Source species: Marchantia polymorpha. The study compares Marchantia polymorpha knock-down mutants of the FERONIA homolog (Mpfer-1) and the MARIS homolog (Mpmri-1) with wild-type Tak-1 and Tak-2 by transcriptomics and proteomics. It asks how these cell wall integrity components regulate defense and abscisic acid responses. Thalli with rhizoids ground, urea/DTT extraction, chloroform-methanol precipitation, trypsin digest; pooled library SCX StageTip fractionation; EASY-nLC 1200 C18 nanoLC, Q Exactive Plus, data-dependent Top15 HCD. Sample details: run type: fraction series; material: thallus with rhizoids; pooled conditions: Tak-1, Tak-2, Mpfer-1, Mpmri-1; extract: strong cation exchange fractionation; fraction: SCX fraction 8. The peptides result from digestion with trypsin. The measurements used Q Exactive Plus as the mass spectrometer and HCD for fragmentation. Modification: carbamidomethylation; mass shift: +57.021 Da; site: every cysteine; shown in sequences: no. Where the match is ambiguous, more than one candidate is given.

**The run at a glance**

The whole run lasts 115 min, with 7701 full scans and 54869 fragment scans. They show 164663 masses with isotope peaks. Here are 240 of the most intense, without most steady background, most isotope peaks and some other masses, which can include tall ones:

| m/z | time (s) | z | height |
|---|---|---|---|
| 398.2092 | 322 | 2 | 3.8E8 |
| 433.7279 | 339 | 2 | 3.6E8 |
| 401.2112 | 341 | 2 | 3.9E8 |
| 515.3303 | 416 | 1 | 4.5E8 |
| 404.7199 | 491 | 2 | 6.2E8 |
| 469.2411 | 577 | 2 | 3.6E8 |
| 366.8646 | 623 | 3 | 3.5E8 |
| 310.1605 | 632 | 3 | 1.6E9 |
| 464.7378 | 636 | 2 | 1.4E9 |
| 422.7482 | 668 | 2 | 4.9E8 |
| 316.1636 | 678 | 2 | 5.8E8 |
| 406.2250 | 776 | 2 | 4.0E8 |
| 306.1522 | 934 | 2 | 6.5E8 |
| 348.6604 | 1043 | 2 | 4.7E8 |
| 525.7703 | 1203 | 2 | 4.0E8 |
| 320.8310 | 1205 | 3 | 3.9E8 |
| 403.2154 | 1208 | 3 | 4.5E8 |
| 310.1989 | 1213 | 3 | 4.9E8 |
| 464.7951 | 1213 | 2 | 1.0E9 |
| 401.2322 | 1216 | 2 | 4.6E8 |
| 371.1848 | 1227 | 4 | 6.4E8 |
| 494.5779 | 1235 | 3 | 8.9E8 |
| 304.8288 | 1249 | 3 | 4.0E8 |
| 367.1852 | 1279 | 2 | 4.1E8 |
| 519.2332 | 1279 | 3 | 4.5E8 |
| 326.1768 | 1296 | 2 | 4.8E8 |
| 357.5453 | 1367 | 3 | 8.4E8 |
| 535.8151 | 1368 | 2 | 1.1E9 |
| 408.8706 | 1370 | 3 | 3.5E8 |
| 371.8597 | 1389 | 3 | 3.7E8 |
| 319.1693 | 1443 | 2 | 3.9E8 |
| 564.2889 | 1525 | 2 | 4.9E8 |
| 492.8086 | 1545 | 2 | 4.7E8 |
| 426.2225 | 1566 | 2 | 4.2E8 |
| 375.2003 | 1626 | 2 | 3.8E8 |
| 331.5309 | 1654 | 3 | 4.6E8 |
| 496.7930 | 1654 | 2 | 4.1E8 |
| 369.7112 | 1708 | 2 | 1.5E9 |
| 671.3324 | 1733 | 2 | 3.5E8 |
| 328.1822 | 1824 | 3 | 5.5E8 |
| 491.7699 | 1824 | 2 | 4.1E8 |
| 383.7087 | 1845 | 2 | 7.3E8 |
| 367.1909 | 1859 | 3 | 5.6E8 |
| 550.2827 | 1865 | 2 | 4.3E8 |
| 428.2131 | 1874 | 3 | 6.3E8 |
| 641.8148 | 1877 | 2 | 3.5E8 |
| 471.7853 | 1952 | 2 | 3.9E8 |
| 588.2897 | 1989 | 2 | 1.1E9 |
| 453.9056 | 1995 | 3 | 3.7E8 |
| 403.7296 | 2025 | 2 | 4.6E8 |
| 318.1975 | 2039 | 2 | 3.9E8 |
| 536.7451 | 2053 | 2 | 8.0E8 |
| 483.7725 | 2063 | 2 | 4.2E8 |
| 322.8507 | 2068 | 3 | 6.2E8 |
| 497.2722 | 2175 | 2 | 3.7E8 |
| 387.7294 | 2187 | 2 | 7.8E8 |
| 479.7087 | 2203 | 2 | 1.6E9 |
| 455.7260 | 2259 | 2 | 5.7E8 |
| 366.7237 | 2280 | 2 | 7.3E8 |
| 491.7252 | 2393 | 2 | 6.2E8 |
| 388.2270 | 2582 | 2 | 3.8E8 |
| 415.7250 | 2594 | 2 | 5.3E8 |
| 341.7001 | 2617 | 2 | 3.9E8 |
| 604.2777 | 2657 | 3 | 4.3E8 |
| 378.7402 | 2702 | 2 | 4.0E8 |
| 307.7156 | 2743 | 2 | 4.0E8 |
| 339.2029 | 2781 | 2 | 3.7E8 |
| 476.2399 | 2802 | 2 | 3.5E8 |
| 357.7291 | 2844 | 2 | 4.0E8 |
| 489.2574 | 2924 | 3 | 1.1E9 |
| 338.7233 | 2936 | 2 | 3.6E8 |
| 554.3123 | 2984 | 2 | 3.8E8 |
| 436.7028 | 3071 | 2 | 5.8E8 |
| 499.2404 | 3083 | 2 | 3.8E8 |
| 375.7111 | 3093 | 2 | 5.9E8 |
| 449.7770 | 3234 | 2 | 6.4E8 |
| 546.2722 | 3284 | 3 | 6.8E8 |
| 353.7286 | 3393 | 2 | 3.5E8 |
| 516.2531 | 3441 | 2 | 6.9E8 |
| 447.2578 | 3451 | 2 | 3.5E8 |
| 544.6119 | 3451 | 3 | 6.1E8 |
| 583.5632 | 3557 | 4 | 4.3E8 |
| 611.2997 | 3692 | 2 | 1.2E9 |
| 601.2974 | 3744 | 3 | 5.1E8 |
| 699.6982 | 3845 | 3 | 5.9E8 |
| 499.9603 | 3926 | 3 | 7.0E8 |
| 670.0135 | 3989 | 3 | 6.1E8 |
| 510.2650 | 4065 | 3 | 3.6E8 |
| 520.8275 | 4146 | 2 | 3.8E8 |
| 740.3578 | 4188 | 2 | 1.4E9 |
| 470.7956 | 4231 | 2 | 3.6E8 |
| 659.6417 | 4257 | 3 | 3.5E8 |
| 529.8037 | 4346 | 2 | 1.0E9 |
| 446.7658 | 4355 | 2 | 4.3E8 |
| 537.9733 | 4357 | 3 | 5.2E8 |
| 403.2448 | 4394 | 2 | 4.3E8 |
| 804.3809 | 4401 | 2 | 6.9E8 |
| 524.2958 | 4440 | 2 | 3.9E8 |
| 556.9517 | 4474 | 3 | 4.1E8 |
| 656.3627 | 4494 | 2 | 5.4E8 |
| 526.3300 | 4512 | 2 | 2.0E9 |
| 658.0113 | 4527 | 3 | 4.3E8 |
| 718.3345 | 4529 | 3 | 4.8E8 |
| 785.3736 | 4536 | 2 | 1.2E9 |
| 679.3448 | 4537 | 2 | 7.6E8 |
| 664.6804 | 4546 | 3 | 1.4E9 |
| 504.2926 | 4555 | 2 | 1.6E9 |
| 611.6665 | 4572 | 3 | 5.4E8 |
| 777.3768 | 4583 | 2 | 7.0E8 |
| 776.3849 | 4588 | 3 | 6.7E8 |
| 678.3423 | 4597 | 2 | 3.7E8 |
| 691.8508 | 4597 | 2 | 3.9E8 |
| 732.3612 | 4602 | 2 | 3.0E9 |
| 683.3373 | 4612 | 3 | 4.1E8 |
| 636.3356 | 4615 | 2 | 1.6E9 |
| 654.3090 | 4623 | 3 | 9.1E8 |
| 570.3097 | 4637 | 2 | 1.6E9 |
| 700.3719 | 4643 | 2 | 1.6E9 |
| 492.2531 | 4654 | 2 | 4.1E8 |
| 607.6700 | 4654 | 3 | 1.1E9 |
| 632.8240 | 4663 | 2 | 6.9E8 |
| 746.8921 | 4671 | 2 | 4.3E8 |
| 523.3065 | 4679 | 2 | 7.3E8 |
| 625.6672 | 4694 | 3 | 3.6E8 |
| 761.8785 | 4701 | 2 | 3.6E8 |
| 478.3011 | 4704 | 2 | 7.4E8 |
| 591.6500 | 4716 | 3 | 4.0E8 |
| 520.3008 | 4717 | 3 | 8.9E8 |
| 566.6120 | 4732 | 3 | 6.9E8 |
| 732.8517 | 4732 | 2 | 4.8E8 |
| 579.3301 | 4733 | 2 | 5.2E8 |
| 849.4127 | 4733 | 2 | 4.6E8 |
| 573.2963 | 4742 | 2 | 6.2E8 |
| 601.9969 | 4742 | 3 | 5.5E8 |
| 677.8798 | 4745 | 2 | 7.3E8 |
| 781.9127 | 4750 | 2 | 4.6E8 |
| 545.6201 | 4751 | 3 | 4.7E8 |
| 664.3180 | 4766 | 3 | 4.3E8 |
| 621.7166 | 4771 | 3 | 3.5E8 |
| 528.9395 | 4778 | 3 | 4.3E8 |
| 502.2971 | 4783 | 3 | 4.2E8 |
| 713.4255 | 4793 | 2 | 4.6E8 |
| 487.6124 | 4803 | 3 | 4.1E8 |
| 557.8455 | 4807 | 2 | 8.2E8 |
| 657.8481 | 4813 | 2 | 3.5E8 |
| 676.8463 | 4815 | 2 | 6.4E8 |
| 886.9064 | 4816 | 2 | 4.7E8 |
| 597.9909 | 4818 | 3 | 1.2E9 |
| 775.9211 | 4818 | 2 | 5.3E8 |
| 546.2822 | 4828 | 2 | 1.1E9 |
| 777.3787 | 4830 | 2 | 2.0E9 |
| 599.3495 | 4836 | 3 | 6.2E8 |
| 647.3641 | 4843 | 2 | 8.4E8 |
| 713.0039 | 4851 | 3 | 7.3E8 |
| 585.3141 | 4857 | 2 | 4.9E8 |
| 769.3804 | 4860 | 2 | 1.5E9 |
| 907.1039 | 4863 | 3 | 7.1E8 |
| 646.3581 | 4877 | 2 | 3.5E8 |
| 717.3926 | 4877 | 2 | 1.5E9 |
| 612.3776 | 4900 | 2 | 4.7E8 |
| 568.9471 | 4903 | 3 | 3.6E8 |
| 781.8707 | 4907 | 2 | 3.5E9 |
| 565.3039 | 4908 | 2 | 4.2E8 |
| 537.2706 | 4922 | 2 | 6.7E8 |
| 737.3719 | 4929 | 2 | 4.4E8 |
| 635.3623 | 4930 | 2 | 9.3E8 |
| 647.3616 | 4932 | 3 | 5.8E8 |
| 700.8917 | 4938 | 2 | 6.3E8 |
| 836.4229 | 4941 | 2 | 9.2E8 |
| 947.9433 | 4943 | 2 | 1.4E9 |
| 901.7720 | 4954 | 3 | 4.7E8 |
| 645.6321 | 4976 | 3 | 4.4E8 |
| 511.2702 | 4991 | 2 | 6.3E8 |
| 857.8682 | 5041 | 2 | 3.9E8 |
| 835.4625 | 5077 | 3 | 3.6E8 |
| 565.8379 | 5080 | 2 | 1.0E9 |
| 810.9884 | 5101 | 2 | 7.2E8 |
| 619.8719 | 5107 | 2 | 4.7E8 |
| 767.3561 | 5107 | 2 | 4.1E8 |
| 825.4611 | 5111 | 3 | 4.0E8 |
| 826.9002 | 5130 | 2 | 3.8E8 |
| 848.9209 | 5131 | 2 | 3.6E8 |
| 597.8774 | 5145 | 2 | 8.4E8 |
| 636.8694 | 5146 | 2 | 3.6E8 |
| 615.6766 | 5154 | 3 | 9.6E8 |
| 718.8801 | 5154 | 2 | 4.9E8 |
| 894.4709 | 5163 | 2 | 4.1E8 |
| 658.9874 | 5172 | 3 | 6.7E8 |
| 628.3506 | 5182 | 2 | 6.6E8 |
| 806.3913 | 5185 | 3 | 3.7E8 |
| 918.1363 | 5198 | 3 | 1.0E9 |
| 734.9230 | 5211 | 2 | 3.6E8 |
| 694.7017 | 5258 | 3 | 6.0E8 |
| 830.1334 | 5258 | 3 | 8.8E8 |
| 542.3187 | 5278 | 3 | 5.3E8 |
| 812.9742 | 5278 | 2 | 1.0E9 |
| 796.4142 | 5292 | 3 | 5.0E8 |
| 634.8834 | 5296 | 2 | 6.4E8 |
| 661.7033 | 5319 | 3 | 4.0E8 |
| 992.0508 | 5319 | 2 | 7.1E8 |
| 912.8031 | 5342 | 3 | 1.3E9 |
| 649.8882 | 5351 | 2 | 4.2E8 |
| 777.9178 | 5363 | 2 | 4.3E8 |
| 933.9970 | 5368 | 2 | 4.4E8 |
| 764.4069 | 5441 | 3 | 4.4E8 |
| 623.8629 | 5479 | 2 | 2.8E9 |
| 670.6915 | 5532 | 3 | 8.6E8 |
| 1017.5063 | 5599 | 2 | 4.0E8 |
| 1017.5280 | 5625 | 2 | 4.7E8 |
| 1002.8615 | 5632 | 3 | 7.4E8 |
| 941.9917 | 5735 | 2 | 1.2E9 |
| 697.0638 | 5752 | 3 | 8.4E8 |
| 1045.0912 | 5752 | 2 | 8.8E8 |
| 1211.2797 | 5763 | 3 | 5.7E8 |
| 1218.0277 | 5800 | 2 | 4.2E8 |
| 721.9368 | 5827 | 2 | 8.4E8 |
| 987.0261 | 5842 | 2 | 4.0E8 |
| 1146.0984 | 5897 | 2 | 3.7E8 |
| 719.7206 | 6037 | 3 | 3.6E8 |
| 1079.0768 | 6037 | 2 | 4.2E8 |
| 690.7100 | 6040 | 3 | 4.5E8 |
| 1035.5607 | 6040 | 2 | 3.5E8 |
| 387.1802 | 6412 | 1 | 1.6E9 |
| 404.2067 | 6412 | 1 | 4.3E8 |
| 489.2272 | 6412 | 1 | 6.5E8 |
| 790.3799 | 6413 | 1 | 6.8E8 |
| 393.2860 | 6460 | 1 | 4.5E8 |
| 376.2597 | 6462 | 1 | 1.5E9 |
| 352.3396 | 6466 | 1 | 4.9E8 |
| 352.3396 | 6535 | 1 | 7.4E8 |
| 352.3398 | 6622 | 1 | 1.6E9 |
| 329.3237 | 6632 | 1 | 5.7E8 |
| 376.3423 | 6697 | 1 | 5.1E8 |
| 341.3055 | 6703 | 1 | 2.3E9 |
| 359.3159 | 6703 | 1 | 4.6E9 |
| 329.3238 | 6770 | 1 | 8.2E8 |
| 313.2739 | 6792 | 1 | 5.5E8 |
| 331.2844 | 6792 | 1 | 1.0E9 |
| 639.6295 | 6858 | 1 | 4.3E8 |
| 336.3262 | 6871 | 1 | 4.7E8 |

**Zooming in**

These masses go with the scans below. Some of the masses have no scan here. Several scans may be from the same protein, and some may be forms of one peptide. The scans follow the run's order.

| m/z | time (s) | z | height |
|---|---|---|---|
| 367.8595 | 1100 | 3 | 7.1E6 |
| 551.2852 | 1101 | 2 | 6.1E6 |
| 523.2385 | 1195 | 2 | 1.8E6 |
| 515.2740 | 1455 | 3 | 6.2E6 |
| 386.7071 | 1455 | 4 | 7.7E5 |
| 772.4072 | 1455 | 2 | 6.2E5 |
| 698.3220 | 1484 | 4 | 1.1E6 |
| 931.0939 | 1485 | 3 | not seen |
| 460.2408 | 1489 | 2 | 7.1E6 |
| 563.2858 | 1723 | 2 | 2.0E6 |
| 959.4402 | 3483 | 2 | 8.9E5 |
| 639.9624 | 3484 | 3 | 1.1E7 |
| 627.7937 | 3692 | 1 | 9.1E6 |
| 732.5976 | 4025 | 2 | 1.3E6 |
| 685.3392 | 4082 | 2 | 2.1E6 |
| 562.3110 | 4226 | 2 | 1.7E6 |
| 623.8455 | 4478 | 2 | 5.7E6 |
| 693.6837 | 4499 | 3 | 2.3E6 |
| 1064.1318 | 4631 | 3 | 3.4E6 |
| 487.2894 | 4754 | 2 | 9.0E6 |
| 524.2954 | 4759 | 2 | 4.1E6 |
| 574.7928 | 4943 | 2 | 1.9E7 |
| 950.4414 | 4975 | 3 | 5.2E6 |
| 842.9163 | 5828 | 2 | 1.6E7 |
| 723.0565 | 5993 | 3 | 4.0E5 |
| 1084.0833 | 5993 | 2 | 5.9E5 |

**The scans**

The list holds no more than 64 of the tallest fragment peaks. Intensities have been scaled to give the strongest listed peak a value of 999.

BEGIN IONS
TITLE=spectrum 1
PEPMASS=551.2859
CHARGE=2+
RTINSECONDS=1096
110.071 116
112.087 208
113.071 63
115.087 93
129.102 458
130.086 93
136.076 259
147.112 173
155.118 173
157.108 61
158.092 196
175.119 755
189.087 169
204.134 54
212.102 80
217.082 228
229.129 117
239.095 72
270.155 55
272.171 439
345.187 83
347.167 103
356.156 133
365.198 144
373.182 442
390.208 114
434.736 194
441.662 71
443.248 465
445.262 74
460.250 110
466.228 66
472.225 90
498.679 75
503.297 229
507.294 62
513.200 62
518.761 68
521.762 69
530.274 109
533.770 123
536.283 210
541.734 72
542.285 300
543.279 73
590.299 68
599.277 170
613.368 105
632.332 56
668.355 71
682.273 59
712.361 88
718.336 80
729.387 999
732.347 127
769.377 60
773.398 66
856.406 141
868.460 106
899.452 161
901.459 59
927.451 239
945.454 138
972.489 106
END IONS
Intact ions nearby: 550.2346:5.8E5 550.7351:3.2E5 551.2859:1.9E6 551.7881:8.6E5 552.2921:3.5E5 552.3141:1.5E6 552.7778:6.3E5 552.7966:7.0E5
Fragment annotation: [(175.119, "y1"), (390.208, "y4"), (503.297, "y5"), (632.332, "y6"), (729.387, "y7"), (365.198, "y7^2"), (443.248, "y8^2"), (217.082, "b2"), (373.182, "b3"), (599.277, "b5"), (712.361, "b6"), (769.377, "b7"), (856.406, "b8"), (927.451, "b9"), (157.108, "y1-H2O"), (158.092, "y1-NH3"), (229.129, "y2-NH3"), (868.460, "y8-NH3"), (434.736, "y8-NH3^2"), (356.156, "b3-NH3"), (189.087, "a2"), (345.187, "a3"), (899.452, "a9"), (542.285, "prec-H2O^2"), (112.087, "R-NH3 immonium")]
Leading candidate: SERPELGSAR
Reliability: 0.99
Other candidates: none close
Probable second peptide in the scan: KAQCPIVER (2+), giving y5 613.368, y6 773.398, y7 901.459, y8 972.489

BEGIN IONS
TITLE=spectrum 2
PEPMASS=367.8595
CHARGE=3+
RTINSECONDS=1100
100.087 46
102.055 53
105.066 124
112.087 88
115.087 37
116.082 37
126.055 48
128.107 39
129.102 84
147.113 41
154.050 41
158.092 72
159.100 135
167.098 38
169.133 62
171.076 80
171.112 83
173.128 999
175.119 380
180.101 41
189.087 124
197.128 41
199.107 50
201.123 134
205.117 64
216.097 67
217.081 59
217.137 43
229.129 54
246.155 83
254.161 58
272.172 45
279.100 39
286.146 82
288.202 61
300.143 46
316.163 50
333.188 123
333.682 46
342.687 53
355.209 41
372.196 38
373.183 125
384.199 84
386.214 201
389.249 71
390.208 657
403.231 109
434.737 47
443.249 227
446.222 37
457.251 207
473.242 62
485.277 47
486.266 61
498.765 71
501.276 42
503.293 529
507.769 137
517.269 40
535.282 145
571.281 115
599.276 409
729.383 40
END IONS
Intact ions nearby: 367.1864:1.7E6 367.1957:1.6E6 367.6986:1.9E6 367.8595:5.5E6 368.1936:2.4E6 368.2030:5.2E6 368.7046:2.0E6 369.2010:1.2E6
Same neutral mass as scan 1, at another charge and at about the same time. Recurring here: that scan's b2, b3, b5, y1, y4, y5, y7 and y8^2.
Fragment annotation: [(175.119, "y1"), (246.155, "y2"), (333.188, "y3"), (167.098, "y3^2"), (390.208, "y4"), (503.293, "y5"), (729.383, "y7"), (443.249, "y8^2"), (507.769, "y9^2"), (217.081, "b2"), (373.183, "b3"), (599.276, "b5"), (300.143, "b5^2"), (158.092, "y1-NH3"), (229.129, "y2-NH3"), (316.163, "y3-NH3"), (372.196, "y4-H2O"), (485.277, "y5-H2O"), (486.266, "y5-NH3"), (434.737, "y8-NH3^2"), (498.765, "y9-H2O^2"), (189.087, "a2"), (571.281, "a5"), (171.112, "int(LG)"), (216.097, "int(GSA)"), (254.161, "int(RP)"), (102.055, "E immonium"), (112.087, "R-NH3 immonium")]
Leading candidate: SERPELGSAR
Reliability: 0.99
Other candidates: none close

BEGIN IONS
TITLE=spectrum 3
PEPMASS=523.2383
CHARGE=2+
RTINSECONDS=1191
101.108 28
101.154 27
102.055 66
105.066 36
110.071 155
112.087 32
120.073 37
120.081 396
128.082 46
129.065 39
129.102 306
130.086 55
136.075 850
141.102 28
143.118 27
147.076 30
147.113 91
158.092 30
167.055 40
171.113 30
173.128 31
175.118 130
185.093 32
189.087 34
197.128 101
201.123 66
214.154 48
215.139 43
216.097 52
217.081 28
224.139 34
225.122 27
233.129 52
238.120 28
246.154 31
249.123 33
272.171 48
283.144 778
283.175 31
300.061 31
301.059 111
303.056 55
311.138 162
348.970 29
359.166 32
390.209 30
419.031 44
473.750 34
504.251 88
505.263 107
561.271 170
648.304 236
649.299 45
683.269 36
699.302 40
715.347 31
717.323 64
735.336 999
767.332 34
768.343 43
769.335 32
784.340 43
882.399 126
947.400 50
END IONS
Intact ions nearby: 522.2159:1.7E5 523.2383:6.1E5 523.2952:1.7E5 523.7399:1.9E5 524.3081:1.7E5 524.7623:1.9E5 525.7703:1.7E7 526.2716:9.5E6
Fragment annotation: [(175.118, "y1"), (390.209, "y4"), (504.251, "y6"), (561.271, "y7"), (648.304, "y8"), (735.336, "y9"), (882.399, "y10"), (311.138, "b2"), (158.092, "y1-NH3"), (717.323, "y9-H2O"), (359.166, "y9-H2O^2"), (283.144, "a2"), (129.065, "int(GA)"), (216.097, "int(AGS)"), (112.087, "R-NH3 immonium"), (120.081, "F immonium"), (136.075, "Y immonium")]
Leading candidate: YFSSGGGAGSR
Reliability: 0.99
Other candidates: none close

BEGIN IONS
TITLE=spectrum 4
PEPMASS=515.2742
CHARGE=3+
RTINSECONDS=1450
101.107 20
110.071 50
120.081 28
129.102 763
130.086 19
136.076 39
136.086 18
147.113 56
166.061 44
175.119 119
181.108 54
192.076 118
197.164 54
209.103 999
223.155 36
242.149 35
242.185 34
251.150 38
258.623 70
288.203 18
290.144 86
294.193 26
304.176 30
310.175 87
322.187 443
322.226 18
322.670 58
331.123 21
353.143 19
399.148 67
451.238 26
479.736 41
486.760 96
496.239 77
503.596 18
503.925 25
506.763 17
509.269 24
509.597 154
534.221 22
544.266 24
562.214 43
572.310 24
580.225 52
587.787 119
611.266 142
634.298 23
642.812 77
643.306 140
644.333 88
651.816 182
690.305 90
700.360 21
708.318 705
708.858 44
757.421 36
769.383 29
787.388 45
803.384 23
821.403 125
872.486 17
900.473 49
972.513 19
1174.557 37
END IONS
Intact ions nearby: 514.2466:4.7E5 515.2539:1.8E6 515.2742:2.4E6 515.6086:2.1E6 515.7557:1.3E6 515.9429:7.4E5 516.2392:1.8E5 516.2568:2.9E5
Fragment annotation: [(175.119, "y1"), (290.144, "y2"), (258.623, "y4^2"), (644.333, "y5"), (322.670, "y5^2"), (757.421, "y6"), (451.238, "y8^2"), (972.513, "y9"), (486.760, "y9^2"), (544.266, "y10^2"), (1174.557, "y11"), (587.787, "y11^2"), (651.816, "y12^2"), (242.185, "b2"), (572.310, "b5"), (700.360, "b7"), (787.388, "b8"), (900.473, "b9"), (642.812, "y12-H2O^2"), (643.306, "y12-NH3^2"), (769.383, "b8-H2O"), (101.107, "a1"), (872.486, "a9"), (509.269, "prec-H2O^3"), (509.597, "prec-NH3^3"), (331.123, "int(QSD)")]
Leading candidate: KIQSDAGSLKPEDR
Reliability: 0.99
Other candidates: none close

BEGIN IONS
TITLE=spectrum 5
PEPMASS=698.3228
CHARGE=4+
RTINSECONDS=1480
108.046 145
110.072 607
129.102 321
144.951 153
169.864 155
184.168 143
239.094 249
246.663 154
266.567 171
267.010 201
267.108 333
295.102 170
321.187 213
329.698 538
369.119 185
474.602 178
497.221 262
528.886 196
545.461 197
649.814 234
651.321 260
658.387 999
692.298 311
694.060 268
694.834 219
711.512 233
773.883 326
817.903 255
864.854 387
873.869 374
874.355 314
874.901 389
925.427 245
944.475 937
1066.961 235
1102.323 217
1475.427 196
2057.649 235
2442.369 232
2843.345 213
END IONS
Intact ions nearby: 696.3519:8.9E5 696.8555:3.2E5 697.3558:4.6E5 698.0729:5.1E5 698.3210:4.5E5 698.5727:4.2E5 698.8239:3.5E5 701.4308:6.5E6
Fragment annotation: [(658.387, "y6"), (329.698, "y6^2"), (944.475, "y9"), (651.321, "y14^2"), (694.834, "y15^2"), (773.883, "y17^2"), (874.901, "y19^2"), (925.427, "y20^2"), (267.108, "b2"), (497.221, "b4"), (873.869, "b18^2"), (129.102, "y1-H2O"), (321.187, "y6-NH3^2"), (692.298, "b13-H2O^2"), (864.854, "b18-H2O^2"), (110.072, "H immonium")]
Leading candidate: HEMVKDEATDSGTSGGGSVGNDPNTAKK isolated at M+1
Reliability: 0.90
Other candidates: none close

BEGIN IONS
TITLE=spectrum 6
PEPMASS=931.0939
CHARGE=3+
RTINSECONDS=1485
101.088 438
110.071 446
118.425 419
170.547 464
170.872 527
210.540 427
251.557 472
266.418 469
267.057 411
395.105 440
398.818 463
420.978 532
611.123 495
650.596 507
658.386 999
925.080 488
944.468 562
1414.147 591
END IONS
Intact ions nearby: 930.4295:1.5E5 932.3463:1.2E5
Fragment annotation: [(658.386, "y6"), (944.468, "y9"), (110.071, "H immonium")]
Leading candidate: HEMVKDEATDSGTSGGGSVGNDPNTAKK isolated at M+2
Reliability: 0.60
Other candidates: none close

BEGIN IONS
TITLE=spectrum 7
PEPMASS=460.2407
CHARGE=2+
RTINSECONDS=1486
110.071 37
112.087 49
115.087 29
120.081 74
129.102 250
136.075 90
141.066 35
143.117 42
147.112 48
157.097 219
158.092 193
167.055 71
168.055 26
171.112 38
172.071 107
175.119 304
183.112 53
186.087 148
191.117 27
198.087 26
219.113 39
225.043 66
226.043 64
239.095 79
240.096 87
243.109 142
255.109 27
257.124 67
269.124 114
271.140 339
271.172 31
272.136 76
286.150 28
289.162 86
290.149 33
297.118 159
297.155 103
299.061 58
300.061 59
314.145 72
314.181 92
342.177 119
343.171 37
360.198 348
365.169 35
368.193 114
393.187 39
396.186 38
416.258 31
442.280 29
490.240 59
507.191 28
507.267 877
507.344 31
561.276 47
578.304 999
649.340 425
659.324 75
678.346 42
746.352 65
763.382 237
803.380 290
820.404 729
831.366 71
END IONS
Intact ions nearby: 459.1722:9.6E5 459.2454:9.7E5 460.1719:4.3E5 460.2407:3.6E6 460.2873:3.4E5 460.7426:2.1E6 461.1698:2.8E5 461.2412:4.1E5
Fragment annotation: [(175.119, "y1"), (289.162, "y2"), (360.198, "y3"), (507.267, "y4"), (578.304, "y5"), (649.340, "y6"), (763.382, "y7"), (820.404, "y8"), (157.097, "b2"), (271.140, "b3"), (342.177, "b4"), (158.092, "y1-NH3"), (272.136, "y2-NH3"), (343.171, "y3-NH3"), (490.240, "y4-NH3"), (561.276, "y5-NH3"), (746.352, "y7-NH3"), (803.380, "y8-NH3"), (396.186, "b5-NH3"), (129.102, "a2"), (314.181, "a4"), (172.071, "int(GN)"), (186.087, "int(NA)"), (191.117, "int(AF-CO)"), (219.113, "int(AF)"), (243.109, "int(GNA)"), (257.124, "int(NAA)"), (290.149, "int(AAF)"), (314.145, "int(GNAA)"), (112.087, "R-NH3 immonium"), (120.081, "F immonium")]
Leading candidate: VGNAAFANR
Reliability: 0.99
Other candidates: none close

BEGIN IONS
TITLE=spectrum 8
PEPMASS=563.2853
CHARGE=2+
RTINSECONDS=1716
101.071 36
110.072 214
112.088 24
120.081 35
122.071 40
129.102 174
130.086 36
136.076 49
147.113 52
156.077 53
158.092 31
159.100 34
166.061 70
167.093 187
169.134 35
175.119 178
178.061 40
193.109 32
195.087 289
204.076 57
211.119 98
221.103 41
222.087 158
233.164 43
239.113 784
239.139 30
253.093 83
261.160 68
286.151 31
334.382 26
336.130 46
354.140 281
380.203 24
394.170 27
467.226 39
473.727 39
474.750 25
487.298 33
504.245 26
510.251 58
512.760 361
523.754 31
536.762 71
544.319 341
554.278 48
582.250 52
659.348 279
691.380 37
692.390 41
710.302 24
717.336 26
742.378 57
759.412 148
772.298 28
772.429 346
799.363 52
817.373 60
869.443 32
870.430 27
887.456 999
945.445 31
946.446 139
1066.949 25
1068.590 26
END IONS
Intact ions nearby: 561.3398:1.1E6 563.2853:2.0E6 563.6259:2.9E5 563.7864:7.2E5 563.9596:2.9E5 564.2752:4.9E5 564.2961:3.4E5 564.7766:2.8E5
Fragment annotation: [(175.119, "y1"), (487.298, "y4"), (544.319, "y5"), (659.348, "y6"), (772.429, "y7"), (887.456, "y8"), (512.760, "y9^2"), (239.113, "b2"), (354.140, "b3"), (467.226, "b4"), (582.250, "b5"), (158.092, "y1-NH3"), (286.151, "y2-NH3"), (869.443, "y8-H2O"), (870.430, "y8-NH3"), (504.245, "y9-NH3^2"), (221.103, "b2-H2O"), (336.130, "b3-H2O"), (211.119, "a2"), (554.278, "prec-H2O^2"), (253.093, "int(HD)"), (101.071, "Q immonium"), (110.072, "H immonium"), (112.088, "R-NH3 immonium")]
Leading candidate: THDIDGALQR
Reliability: 0.99
Other candidates: none close

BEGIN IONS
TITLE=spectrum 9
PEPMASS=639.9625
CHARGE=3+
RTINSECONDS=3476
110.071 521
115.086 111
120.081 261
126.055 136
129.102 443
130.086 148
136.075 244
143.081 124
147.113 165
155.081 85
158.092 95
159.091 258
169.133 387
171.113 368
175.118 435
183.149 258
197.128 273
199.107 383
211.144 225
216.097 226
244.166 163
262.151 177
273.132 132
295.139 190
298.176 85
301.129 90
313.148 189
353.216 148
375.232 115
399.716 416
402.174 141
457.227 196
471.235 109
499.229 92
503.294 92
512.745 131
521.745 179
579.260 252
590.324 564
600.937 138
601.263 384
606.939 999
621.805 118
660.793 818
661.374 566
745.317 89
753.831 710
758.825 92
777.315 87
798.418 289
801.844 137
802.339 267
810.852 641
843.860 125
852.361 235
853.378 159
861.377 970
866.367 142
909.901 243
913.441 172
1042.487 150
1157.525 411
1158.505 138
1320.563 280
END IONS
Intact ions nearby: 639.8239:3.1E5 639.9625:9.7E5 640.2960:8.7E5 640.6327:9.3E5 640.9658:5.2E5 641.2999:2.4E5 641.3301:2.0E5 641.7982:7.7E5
Fragment annotation: [(175.118, "y1"), (262.151, "y2"), (375.232, "y3"), (503.294, "y4"), (590.324, "y5"), (798.418, "y7"), (399.716, "y7^2"), (913.441, "y8"), (457.227, "y8^2"), (1042.487, "y9"), (521.745, "y9^2"), (1157.525, "y10"), (579.260, "y10^2"), (1320.563, "y11"), (660.793, "y11^2"), (753.831, "y12^2"), (810.852, "y13^2"), (861.377, "y14^2"), (909.901, "y15^2"), (606.939, "y15^3"), (197.128, "b2"), (298.176, "b3"), (158.092, "y1-NH3"), (512.745, "y9-H2O^2"), (745.317, "y12-NH3^2"), (801.844, "y13-H2O^2"), (802.339, "y13-NH3^2"), (852.361, "y14-H2O^2"), (169.133, "a2"), (171.113, "int(PT-CO)"), (199.107, "int(PT)"), (216.097, "int(TN)"), (273.132, "int(NW-CO)"), (295.139, "int(PTN-H2O)"), (301.129, "int(NW)"), (313.148, "int(PTN)"), (402.174, "int(TNW)"), (499.229, "int(PTNW)"), (777.315, "int(PTNWYD)"), (110.071, "H immonium"), (136.075, "Y immonium"), (159.091, "W immonium")]
Leading candidate: VPTNWYDEDHASQISR
Reliability: 0.99
Other candidates: none close

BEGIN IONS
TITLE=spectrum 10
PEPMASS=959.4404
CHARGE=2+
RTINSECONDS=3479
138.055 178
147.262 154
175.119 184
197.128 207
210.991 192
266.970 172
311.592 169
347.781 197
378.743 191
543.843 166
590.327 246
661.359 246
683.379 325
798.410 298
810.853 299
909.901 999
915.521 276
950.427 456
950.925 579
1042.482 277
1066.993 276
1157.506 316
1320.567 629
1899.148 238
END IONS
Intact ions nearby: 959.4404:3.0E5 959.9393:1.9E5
Same neutral mass as scan 9, in a different charge state and at about the same time. The peaks in common include that scan's y1, y5, y7, y9, y10, y11, y13^2 and y15^2.
Fragment annotation: [(175.119, "y1"), (590.327, "y5"), (661.359, "y6"), (798.410, "y7"), (1042.482, "y9"), (1157.506, "y10"), (1320.567, "y11"), (810.853, "y13^2"), (909.901, "y15^2"), (197.128, "b2"), (950.427, "prec-H2O^2"), (950.925, "prec-NH3^2")]
Leading candidate: VPTNWYDEDHASQISR
Reliability: 0.99
Other candidates: none close

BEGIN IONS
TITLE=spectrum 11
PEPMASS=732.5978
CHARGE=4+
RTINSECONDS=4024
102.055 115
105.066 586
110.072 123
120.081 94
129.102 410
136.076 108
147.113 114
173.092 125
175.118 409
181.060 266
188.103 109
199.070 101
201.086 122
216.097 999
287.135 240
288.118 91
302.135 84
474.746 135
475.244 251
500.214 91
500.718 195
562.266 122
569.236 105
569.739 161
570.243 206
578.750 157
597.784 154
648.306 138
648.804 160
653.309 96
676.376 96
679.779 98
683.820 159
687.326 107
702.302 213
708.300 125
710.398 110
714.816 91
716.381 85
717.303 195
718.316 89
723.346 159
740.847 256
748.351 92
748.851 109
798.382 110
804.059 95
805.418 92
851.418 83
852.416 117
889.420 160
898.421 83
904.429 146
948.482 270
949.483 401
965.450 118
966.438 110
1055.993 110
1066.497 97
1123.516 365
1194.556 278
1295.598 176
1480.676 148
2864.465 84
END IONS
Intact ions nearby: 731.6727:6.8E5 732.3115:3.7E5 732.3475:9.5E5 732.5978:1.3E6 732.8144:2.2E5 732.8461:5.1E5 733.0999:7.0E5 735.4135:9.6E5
Fragment annotation: none made
Leading candidate: no confident match

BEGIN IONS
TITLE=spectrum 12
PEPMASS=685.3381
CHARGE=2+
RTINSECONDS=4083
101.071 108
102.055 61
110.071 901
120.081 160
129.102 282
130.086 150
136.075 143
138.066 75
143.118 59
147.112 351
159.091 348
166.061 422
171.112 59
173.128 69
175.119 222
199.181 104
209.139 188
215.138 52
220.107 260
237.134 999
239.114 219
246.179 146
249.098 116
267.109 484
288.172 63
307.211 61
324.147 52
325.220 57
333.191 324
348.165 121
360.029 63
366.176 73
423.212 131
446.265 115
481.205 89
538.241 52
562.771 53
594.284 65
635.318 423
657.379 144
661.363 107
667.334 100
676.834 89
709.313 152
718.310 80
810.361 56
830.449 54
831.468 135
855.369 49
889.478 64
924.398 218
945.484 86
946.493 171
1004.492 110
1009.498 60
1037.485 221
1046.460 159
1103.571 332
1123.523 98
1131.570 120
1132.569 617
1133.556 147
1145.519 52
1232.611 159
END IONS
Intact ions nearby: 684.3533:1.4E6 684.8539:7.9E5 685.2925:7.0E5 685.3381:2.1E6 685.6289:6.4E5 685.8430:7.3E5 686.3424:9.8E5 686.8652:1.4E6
Fragment annotation: [(147.112, "y1"), (333.191, "y2"), (661.363, "y5"), (889.478, "y7"), (1004.492, "y8"), (1103.571, "y9"), (1232.611, "y10"), (267.109, "b2"), (366.176, "b3"), (481.205, "b4"), (594.284, "b5"), (709.313, "b6"), (810.361, "b7"), (924.398, "b8"), (1037.485, "b9"), (129.102, "y1-H2O"), (130.086, "y1-NH3"), (249.098, "b2-H2O"), (348.165, "b3-H2O"), (239.114, "a2"), (1009.498, "a9"), (102.055, "E immonium"), (110.071, "H immonium"), (159.091, "W immonium")]
Leading candidate: HEVDLDTNIWK
Reliability: 0.99
Other candidates: none close

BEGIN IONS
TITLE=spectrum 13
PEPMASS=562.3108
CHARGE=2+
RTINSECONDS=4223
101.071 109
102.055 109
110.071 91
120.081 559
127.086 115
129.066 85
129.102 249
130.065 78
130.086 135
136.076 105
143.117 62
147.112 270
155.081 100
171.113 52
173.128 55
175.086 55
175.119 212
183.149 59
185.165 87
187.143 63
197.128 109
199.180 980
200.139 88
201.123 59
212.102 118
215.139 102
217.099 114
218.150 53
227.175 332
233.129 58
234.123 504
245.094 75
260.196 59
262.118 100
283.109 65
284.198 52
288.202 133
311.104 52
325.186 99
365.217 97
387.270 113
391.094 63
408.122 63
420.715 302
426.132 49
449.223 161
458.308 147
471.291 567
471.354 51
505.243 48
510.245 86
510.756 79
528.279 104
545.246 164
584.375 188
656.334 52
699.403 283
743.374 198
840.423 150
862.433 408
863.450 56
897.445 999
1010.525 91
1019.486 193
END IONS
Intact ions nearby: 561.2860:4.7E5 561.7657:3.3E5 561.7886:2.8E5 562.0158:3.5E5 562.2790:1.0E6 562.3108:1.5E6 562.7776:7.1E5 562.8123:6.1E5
Fragment annotation: [(147.112, "y1"), (218.150, "y2"), (365.217, "y3"), (528.279, "y4"), (656.334, "y5"), (743.374, "y6"), (840.423, "y7"), (420.715, "y7^2"), (897.445, "y8"), (449.223, "y8^2"), (1010.525, "y9"), (227.175, "b2"), (284.198, "b3"), (129.102, "y1-H2O"), (130.086, "y1-NH3"), (200.139, "y2-H2O"), (201.123, "y2-NH3"), (199.180, "a2"), (127.086, "int(GP-CO)"), (143.117, "int(LG-CO)"), (155.081, "int(GP)"), (171.113, "int(LG)"), (101.071, "Q immonium"), (120.081, "F immonium"), (136.076, "Y immonium")]
Leading candidate: LLGPSQYFAK
Reliability: 0.99
Other candidates: none close

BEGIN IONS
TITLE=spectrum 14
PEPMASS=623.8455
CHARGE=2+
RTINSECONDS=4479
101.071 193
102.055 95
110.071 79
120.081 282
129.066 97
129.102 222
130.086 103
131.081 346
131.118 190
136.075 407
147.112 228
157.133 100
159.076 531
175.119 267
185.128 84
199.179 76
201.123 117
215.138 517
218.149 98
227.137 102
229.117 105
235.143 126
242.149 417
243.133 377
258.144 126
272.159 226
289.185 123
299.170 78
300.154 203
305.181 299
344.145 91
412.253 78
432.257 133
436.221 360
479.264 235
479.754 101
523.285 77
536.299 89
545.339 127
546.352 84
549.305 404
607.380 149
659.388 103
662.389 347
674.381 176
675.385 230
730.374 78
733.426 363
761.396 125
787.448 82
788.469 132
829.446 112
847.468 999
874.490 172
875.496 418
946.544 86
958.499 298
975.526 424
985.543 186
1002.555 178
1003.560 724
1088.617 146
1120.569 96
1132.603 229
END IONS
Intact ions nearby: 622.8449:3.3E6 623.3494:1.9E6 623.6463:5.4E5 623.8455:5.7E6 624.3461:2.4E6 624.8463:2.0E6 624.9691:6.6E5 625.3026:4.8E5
Fragment annotation: [(147.112, "y1"), (218.149, "y2"), (305.181, "y3"), (436.221, "y4"), (549.305, "y5"), (662.389, "y6"), (733.426, "y7"), (847.468, "y8"), (975.526, "y9"), (1088.617, "y10"), (159.076, "b2"), (272.159, "b3"), (129.102, "y1-H2O"), (130.086, "y1-NH3"), (201.123, "y2-NH3"), (958.499, "y9-NH3"), (479.264, "y9-H2O^2"), (479.754, "y9-NH3^2"), (536.299, "y10-NH3^2"), (131.081, "a2"), (157.133, "int(AL-CO)"), (185.128, "int(AL)"), (242.149, "int(LQ)"), (299.170, "int(NAL)"), (412.253, "int(NALL)"), (101.071, "Q immonium")]
Leading candidate: SALQNALLMSAK
Reliability: 0.99
Other candidates: none close

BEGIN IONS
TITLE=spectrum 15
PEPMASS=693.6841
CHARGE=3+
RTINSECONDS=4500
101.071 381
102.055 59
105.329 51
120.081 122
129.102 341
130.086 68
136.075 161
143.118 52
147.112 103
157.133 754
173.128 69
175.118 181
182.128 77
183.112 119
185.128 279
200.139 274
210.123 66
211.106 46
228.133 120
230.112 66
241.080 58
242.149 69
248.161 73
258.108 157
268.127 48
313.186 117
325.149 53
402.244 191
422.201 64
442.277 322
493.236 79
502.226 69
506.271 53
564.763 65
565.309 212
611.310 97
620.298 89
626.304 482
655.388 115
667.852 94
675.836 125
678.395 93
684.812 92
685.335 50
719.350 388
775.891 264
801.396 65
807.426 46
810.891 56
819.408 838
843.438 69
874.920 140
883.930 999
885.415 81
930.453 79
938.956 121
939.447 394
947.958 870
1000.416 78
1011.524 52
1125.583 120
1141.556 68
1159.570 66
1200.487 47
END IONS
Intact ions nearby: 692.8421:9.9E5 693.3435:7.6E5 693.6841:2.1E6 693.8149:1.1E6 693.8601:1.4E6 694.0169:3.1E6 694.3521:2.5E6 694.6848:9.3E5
Fragment annotation: [(175.118, "y1"), (402.244, "y4"), (565.309, "y5"), (678.395, "y6"), (807.426, "y7"), (611.310, "y10^2"), (675.836, "y11^2"), (719.350, "y12^2"), (775.891, "y13^2"), (819.408, "y14^2"), (883.930, "y15^2"), (947.958, "y16^2"), (185.128, "b2"), (313.186, "b3"), (810.891, "y14-NH3^2"), (874.920, "y15-H2O^2"), (938.956, "y16-H2O^2"), (939.447, "y16-NH3^2"), (157.133, "a2"), (228.133, "int(GVA)"), (230.112, "int(QE-CO)"), (242.149, "int(LQ)"), (258.108, "int(QE)"), (502.226, "int(SERE)"), (101.071, "Q immonium"), (102.055, "E immonium"), (136.075, "Y immonium")]
Leading candidate: ALQESLSEREEELYGVAR
Reliability: 0.99
Other candidates: none close

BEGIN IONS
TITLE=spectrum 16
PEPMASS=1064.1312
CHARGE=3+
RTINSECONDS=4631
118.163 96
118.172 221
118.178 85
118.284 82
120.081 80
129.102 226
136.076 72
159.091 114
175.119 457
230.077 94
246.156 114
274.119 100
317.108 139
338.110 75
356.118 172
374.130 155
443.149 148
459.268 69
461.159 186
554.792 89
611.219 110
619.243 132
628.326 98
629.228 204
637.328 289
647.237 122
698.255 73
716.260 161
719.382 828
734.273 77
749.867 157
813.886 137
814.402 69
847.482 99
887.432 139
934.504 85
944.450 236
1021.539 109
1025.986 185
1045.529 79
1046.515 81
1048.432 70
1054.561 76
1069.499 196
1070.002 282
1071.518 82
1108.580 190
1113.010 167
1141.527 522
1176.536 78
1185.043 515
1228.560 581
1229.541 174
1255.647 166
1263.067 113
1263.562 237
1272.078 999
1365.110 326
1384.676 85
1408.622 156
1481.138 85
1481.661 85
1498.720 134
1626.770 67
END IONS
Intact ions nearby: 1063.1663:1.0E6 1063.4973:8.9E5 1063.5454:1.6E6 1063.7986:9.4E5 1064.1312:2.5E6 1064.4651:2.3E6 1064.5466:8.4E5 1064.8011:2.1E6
Fragment annotation: [(175.119, "y1"), (246.156, "y2"), (459.268, "y4"), (719.382, "y6"), (847.482, "y7"), (934.504, "y8"), (1021.539, "y9"), (1108.580, "y10"), (554.792, "y10^2"), (1255.647, "y11"), (628.326, "y11^2"), (1384.676, "y12"), (1498.720, "y13"), (749.867, "y13^2"), (1626.770, "y14"), (813.886, "y14^2"), (887.432, "y15^2"), (944.450, "y16^2"), (1025.986, "y17^2"), (1069.499, "y18^2"), (1113.010, "y19^2"), (1141.527, "y20^2"), (1185.043, "y21^2"), (1228.560, "y22^2"), (1272.078, "y23^2"), (1365.110, "y24^2"), (1408.622, "y25^2"), (374.130, "b5"), (461.159, "b6"), (647.237, "b7"), (734.273, "b8"), (1176.536, "y21-NH3^2"), (1263.067, "y23-H2O^2"), (1263.562, "y23-NH3^2"), (356.118, "b5-H2O"), (443.149, "b6-H2O"), (629.228, "b7-H2O"), (716.260, "b8-H2O"), (619.243, "a7"), (230.077, "int(GGD)"), (274.119, "int(SW)"), (317.108, "int(SGGD)"), (120.081, "F immonium"), (136.076, "Y immonium"), (159.091, "W immonium"), (1070.002, "y18^2 13C")]
Leading candidate: GSGGDSWSSSGSSYNFQNEFSSSKPYNVAR isolated at M+1
Reliability: 0.99
Other candidates: none close

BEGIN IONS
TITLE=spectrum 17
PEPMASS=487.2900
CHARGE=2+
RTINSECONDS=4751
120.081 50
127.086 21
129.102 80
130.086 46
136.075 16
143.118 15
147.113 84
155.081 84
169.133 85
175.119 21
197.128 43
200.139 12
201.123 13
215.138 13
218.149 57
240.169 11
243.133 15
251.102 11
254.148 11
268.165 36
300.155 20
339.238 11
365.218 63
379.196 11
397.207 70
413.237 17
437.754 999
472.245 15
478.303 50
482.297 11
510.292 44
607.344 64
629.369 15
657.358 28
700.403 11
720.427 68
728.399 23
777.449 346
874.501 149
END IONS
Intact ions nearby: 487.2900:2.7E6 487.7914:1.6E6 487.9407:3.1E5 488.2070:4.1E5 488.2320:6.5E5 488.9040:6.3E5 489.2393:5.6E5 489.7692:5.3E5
Fragment annotation: [(147.113, "y1"), (218.149, "y2"), (365.218, "y3"), (478.303, "y4"), (607.344, "y5"), (720.427, "y6"), (777.449, "y7"), (874.501, "y8"), (437.754, "y8^2"), (197.128, "b2"), (254.148, "b3"), (129.102, "y1-H2O"), (130.086, "y1-NH3"), (200.139, "y2-H2O"), (201.123, "y2-NH3"), (169.133, "a2"), (127.086, "int(PG-CO)"), (155.081, "int(PG)"), (215.138, "int(LE-CO)"), (243.133, "int(LE)"), (268.165, "int(PGL)"), (300.155, "int(GLE)"), (397.207, "int(PGLE)"), (413.237, "int(GLEI)"), (510.292, "int(PGLEI)"), (657.358, "int(PGLEIF)"), (120.081, "F immonium")]
Leading candidate: VPGLEIFAK
Reliability: 0.99
Other candidates: none close

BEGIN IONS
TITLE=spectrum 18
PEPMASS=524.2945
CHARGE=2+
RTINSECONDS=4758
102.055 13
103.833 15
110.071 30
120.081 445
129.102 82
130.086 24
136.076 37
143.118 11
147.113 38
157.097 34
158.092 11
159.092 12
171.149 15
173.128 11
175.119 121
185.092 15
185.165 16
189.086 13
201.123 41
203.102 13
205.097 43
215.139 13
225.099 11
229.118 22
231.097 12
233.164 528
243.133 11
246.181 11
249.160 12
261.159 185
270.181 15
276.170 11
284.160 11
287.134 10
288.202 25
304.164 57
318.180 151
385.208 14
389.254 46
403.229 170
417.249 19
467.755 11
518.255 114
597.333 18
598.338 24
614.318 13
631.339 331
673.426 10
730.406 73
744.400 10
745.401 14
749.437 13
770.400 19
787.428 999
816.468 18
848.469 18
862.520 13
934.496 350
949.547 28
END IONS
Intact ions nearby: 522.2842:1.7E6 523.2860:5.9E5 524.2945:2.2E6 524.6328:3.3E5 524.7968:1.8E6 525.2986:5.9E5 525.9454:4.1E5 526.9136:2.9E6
Fragment annotation: [(175.119, "y1"), (304.164, "y2"), (403.229, "y3"), (518.255, "y4"), (631.339, "y5"), (730.406, "y6"), (787.428, "y7"), (934.496, "y8"), (467.755, "y8^2"), (261.159, "b2"), (318.180, "b3"), (417.249, "b4"), (158.092, "y1-NH3"), (287.134, "y2-NH3"), (614.318, "y5-NH3"), (770.400, "y7-NH3"), (385.208, "y7-H2O^2"), (233.164, "a2"), (389.254, "a4"), (129.102, "int(GV-CO)"), (157.097, "int(GV)"), (201.123, "int(LD-CO)"), (205.097, "int(FG)"), (229.118, "int(LD)"), (270.181, "int(GVL)"), (102.055, "E immonium"), (120.081, "F immonium")]
Leading candidate: IFGVLDVER
Reliability: 0.99
Other candidates: none close

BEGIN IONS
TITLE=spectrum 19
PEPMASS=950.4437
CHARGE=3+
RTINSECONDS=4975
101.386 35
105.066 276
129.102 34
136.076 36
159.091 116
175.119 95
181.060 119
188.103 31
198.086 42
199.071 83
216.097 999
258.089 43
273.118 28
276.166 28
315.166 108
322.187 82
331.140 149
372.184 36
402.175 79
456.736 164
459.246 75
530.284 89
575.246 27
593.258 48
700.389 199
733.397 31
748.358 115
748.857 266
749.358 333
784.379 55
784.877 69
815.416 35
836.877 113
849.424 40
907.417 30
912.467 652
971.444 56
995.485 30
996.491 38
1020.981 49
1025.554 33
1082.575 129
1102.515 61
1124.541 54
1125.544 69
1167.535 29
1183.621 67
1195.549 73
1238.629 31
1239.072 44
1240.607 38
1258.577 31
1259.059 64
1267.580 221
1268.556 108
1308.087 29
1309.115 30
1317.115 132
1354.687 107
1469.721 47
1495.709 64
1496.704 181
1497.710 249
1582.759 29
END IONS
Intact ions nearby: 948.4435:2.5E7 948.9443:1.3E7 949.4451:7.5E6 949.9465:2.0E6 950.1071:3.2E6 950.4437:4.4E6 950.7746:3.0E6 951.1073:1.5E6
Fragment annotation: [(175.119, "y1"), (322.187, "y2"), (459.246, "y3"), (530.284, "y4"), (700.389, "y6"), (815.416, "y7"), (912.467, "y8"), (456.736, "y8^2"), (1025.554, "y9"), (1082.575, "y10"), (1183.621, "y11"), (1354.687, "y13"), (1469.721, "y14"), (849.424, "y16^2"), (971.444, "y18^2"), (1020.981, "y19^2"), (1102.515, "y20^2"), (1195.549, "y22^2"), (1239.072, "y23^2"), (1267.580, "y24^2"), (1317.115, "y25^2"), (216.097, "b2"), (315.166, "b3"), (372.184, "b4"), (907.417, "b9"), (1258.577, "y24-H2O^2"), (1259.059, "y24-NH3^2"), (198.086, "b2-H2O"), (199.071, "b2-NH3"), (188.103, "a2"), (273.118, "int(GNT)"), (136.076, "Y immonium")]
Leading candidate: SQVGSGEYVEDDLDGNTGLPDGLAHFR isolated at M+1
Reliability: 0.99
Other candidates: none close

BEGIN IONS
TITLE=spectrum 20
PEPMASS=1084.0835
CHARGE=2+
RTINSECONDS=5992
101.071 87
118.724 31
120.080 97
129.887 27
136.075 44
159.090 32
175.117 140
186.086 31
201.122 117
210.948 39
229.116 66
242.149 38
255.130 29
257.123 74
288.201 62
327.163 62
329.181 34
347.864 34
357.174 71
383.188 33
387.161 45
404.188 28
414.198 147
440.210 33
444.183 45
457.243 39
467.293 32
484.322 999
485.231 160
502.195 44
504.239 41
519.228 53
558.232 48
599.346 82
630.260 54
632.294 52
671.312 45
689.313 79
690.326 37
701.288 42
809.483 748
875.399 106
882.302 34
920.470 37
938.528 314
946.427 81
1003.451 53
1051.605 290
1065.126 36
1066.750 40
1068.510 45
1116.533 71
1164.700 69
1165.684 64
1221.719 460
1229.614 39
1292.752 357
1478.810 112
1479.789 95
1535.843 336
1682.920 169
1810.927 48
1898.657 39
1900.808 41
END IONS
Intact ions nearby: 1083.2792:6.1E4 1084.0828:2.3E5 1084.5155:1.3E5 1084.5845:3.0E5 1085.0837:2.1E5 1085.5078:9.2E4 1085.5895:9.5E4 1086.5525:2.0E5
Fragment annotation: [(175.117, "y1"), (288.201, "y2"), (484.322, "y4"), (599.346, "y5"), (809.483, "y7"), (938.528, "y8"), (1051.605, "y9"), (1164.700, "y10"), (1221.719, "y11"), (1292.752, "y12"), (1478.810, "y13"), (1535.843, "y14"), (1682.920, "y15"), (229.116, "b2"), (357.174, "b3"), (414.198, "b4"), (485.231, "b5"), (632.294, "b6"), (689.313, "b7"), (875.399, "b8"), (946.427, "b9"), (1003.451, "b10"), (1116.533, "b11"), (1229.614, "b12"), (467.293, "y4-NH3"), (671.312, "b7-H2O"), (201.122, "a2"), (329.181, "a3"), (186.086, "int(QG)"), (242.149, "int(IQ)"), (257.123, "int(QGA)"), (404.188, "int(QGAF)"), (101.071, "Q immonium"), (120.080, "F immonium"), (159.090, "W immonium")]
Leading candidate: DIQGAFGWAGLLEPIDPVLR
Reliability: 0.99
Other candidates: none close

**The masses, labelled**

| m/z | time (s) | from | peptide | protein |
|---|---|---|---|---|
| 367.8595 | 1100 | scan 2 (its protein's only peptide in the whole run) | SERPELGSAR | Electron transfer flavoprotein subunit alpha (A0A176VN82) (rests on one peptide) |
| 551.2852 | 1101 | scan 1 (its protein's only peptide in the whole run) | SERPELGSAR | Electron transfer flavoprotein subunit alpha (A0A176VN82) (rests on one peptide) |
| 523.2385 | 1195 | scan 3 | YFSSGGGAGSR | TRUD domain-containing protein (A0AAF6BHS8) |
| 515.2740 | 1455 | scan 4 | KIQSDAGSLKPEDR | Exportin-1/Importin-beta-like domain-containing protein (A0A176W0B0) |
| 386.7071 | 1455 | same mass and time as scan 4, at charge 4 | KIQSDAGSLKPEDR | Exportin-1/Importin-beta-like domain-containing protein (A0A176W0B0) |
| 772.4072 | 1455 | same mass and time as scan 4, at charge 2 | KIQSDAGSLKPEDR | Exportin-1/Importin-beta-like domain-containing protein (A0A176W0B0) |
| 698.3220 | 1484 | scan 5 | HEMVKDEATDSGTSGGGSVGNDPNTAKK isolated at M+1 | FYVE-type domain-containing protein (A0AAF6BPB7) |
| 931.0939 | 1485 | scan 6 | HEMVKDEATDSGTSGGGSVGNDPNTAKK isolated at M+2 (uncertain) | FYVE-type domain-containing protein (A0AAF6BPB7), if the peptide is right |
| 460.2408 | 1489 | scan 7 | VGNAAFANR | Fungal lipase-type domain-containing protein (A0A176W9C8) |
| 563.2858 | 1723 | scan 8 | THDIDGALQR | TRUD domain-containing protein (A0AAF6BHS8) |
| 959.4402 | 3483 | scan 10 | VPTNWYDEDHASQISR | Fungal lipase-type domain-containing protein (A0A176W9C8) |
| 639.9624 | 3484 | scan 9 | VPTNWYDEDHASQISR | Fungal lipase-type domain-containing protein (A0A176W9C8) |
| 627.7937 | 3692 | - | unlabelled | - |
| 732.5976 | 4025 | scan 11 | unlabelled | - |
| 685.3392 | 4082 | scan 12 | HEVDLDTNIWK | Endoplasmic reticulum vesicle transporter C-terminal domain-containing protein (A0A176W3S6) |
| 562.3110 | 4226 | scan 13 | LLGPSQYFAK | Exportin-1/Importin-beta-like domain-containing protein (A0A176W0B0) |
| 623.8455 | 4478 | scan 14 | SALQNALLMSAK | Exportin-1/Importin-beta-like domain-containing protein (A0A176W0B0) |
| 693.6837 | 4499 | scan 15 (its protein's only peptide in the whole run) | ALQESLSEREEELYGVAR | histone acetyltransferase (A0A176WEQ1) (rests on one peptide) |
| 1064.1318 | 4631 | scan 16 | GSGGDSWSSSGSSYNFQNEFSSSKPYNVAR isolated at M+1 | FYVE-type domain-containing protein (A0AAF6BPB7) |
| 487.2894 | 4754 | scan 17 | VPGLEIFAK | Fungal lipase-type domain-containing protein (A0A176W9C8) |
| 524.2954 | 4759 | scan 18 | IFGVLDVER | Endoplasmic reticulum vesicle transporter C-terminal domain-containing protein (A0A176W3S6) |
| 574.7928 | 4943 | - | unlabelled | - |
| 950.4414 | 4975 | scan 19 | SQVGSGEYVEDDLDGNTGLPDGLAHFR isolated at M+1 | Exportin-1/Importin-beta-like domain-containing protein (A0A176W0B0) |
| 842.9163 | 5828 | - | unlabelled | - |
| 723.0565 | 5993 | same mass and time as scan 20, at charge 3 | DIQGAFGWAGLLEPIDPVLR | Fungal lipase-type domain-containing protein (A0A176W9C8) |
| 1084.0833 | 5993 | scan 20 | DIQGAFGWAGLLEPIDPVLR | Fungal lipase-type domain-containing protein (A0A176W9C8) |

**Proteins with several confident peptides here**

- Scans 3 and 8: 2 peptides of TRUD domain-containing protein (Mp_5g12950, A0AAF6BHS8). These scans cover residues 241-251 and 464-473 of its 758 residues.
- Scans 4, 13, 14 and 19: 4 peptides of Exportin-1/Importin-beta-like domain-containing protein (AXG93_812s1210, A0A176W0B0). These scans cover residues 70-95, 390-416 and 429-438 of its 1019 residues.
- Scans 5 and 16: 2 peptides of FYVE-type domain-containing protein (Mp_6g06950, A0AAF6BPB7). These scans cover residues 243-272 and 384-411 of its 656 residues. Scan 6 may belong here too.
- Scans 7, 9, 10, 17 and 20: 4 peptides of Fungal lipase-type domain-containing protein (AXG93_3036s1290, A0A176W9C8). These scans cover residues 223-242, 461-476, 569-577 and 598-606 of its 760 residues.
- Scans 12 and 18: 2 peptides of Endoplasmic reticulum vesicle transporter C-terminal domain-containing protein (AXG93_3137s1140, A0A176W3S6). These scans cover residues 96-106 and 191-199 of its 368 residues.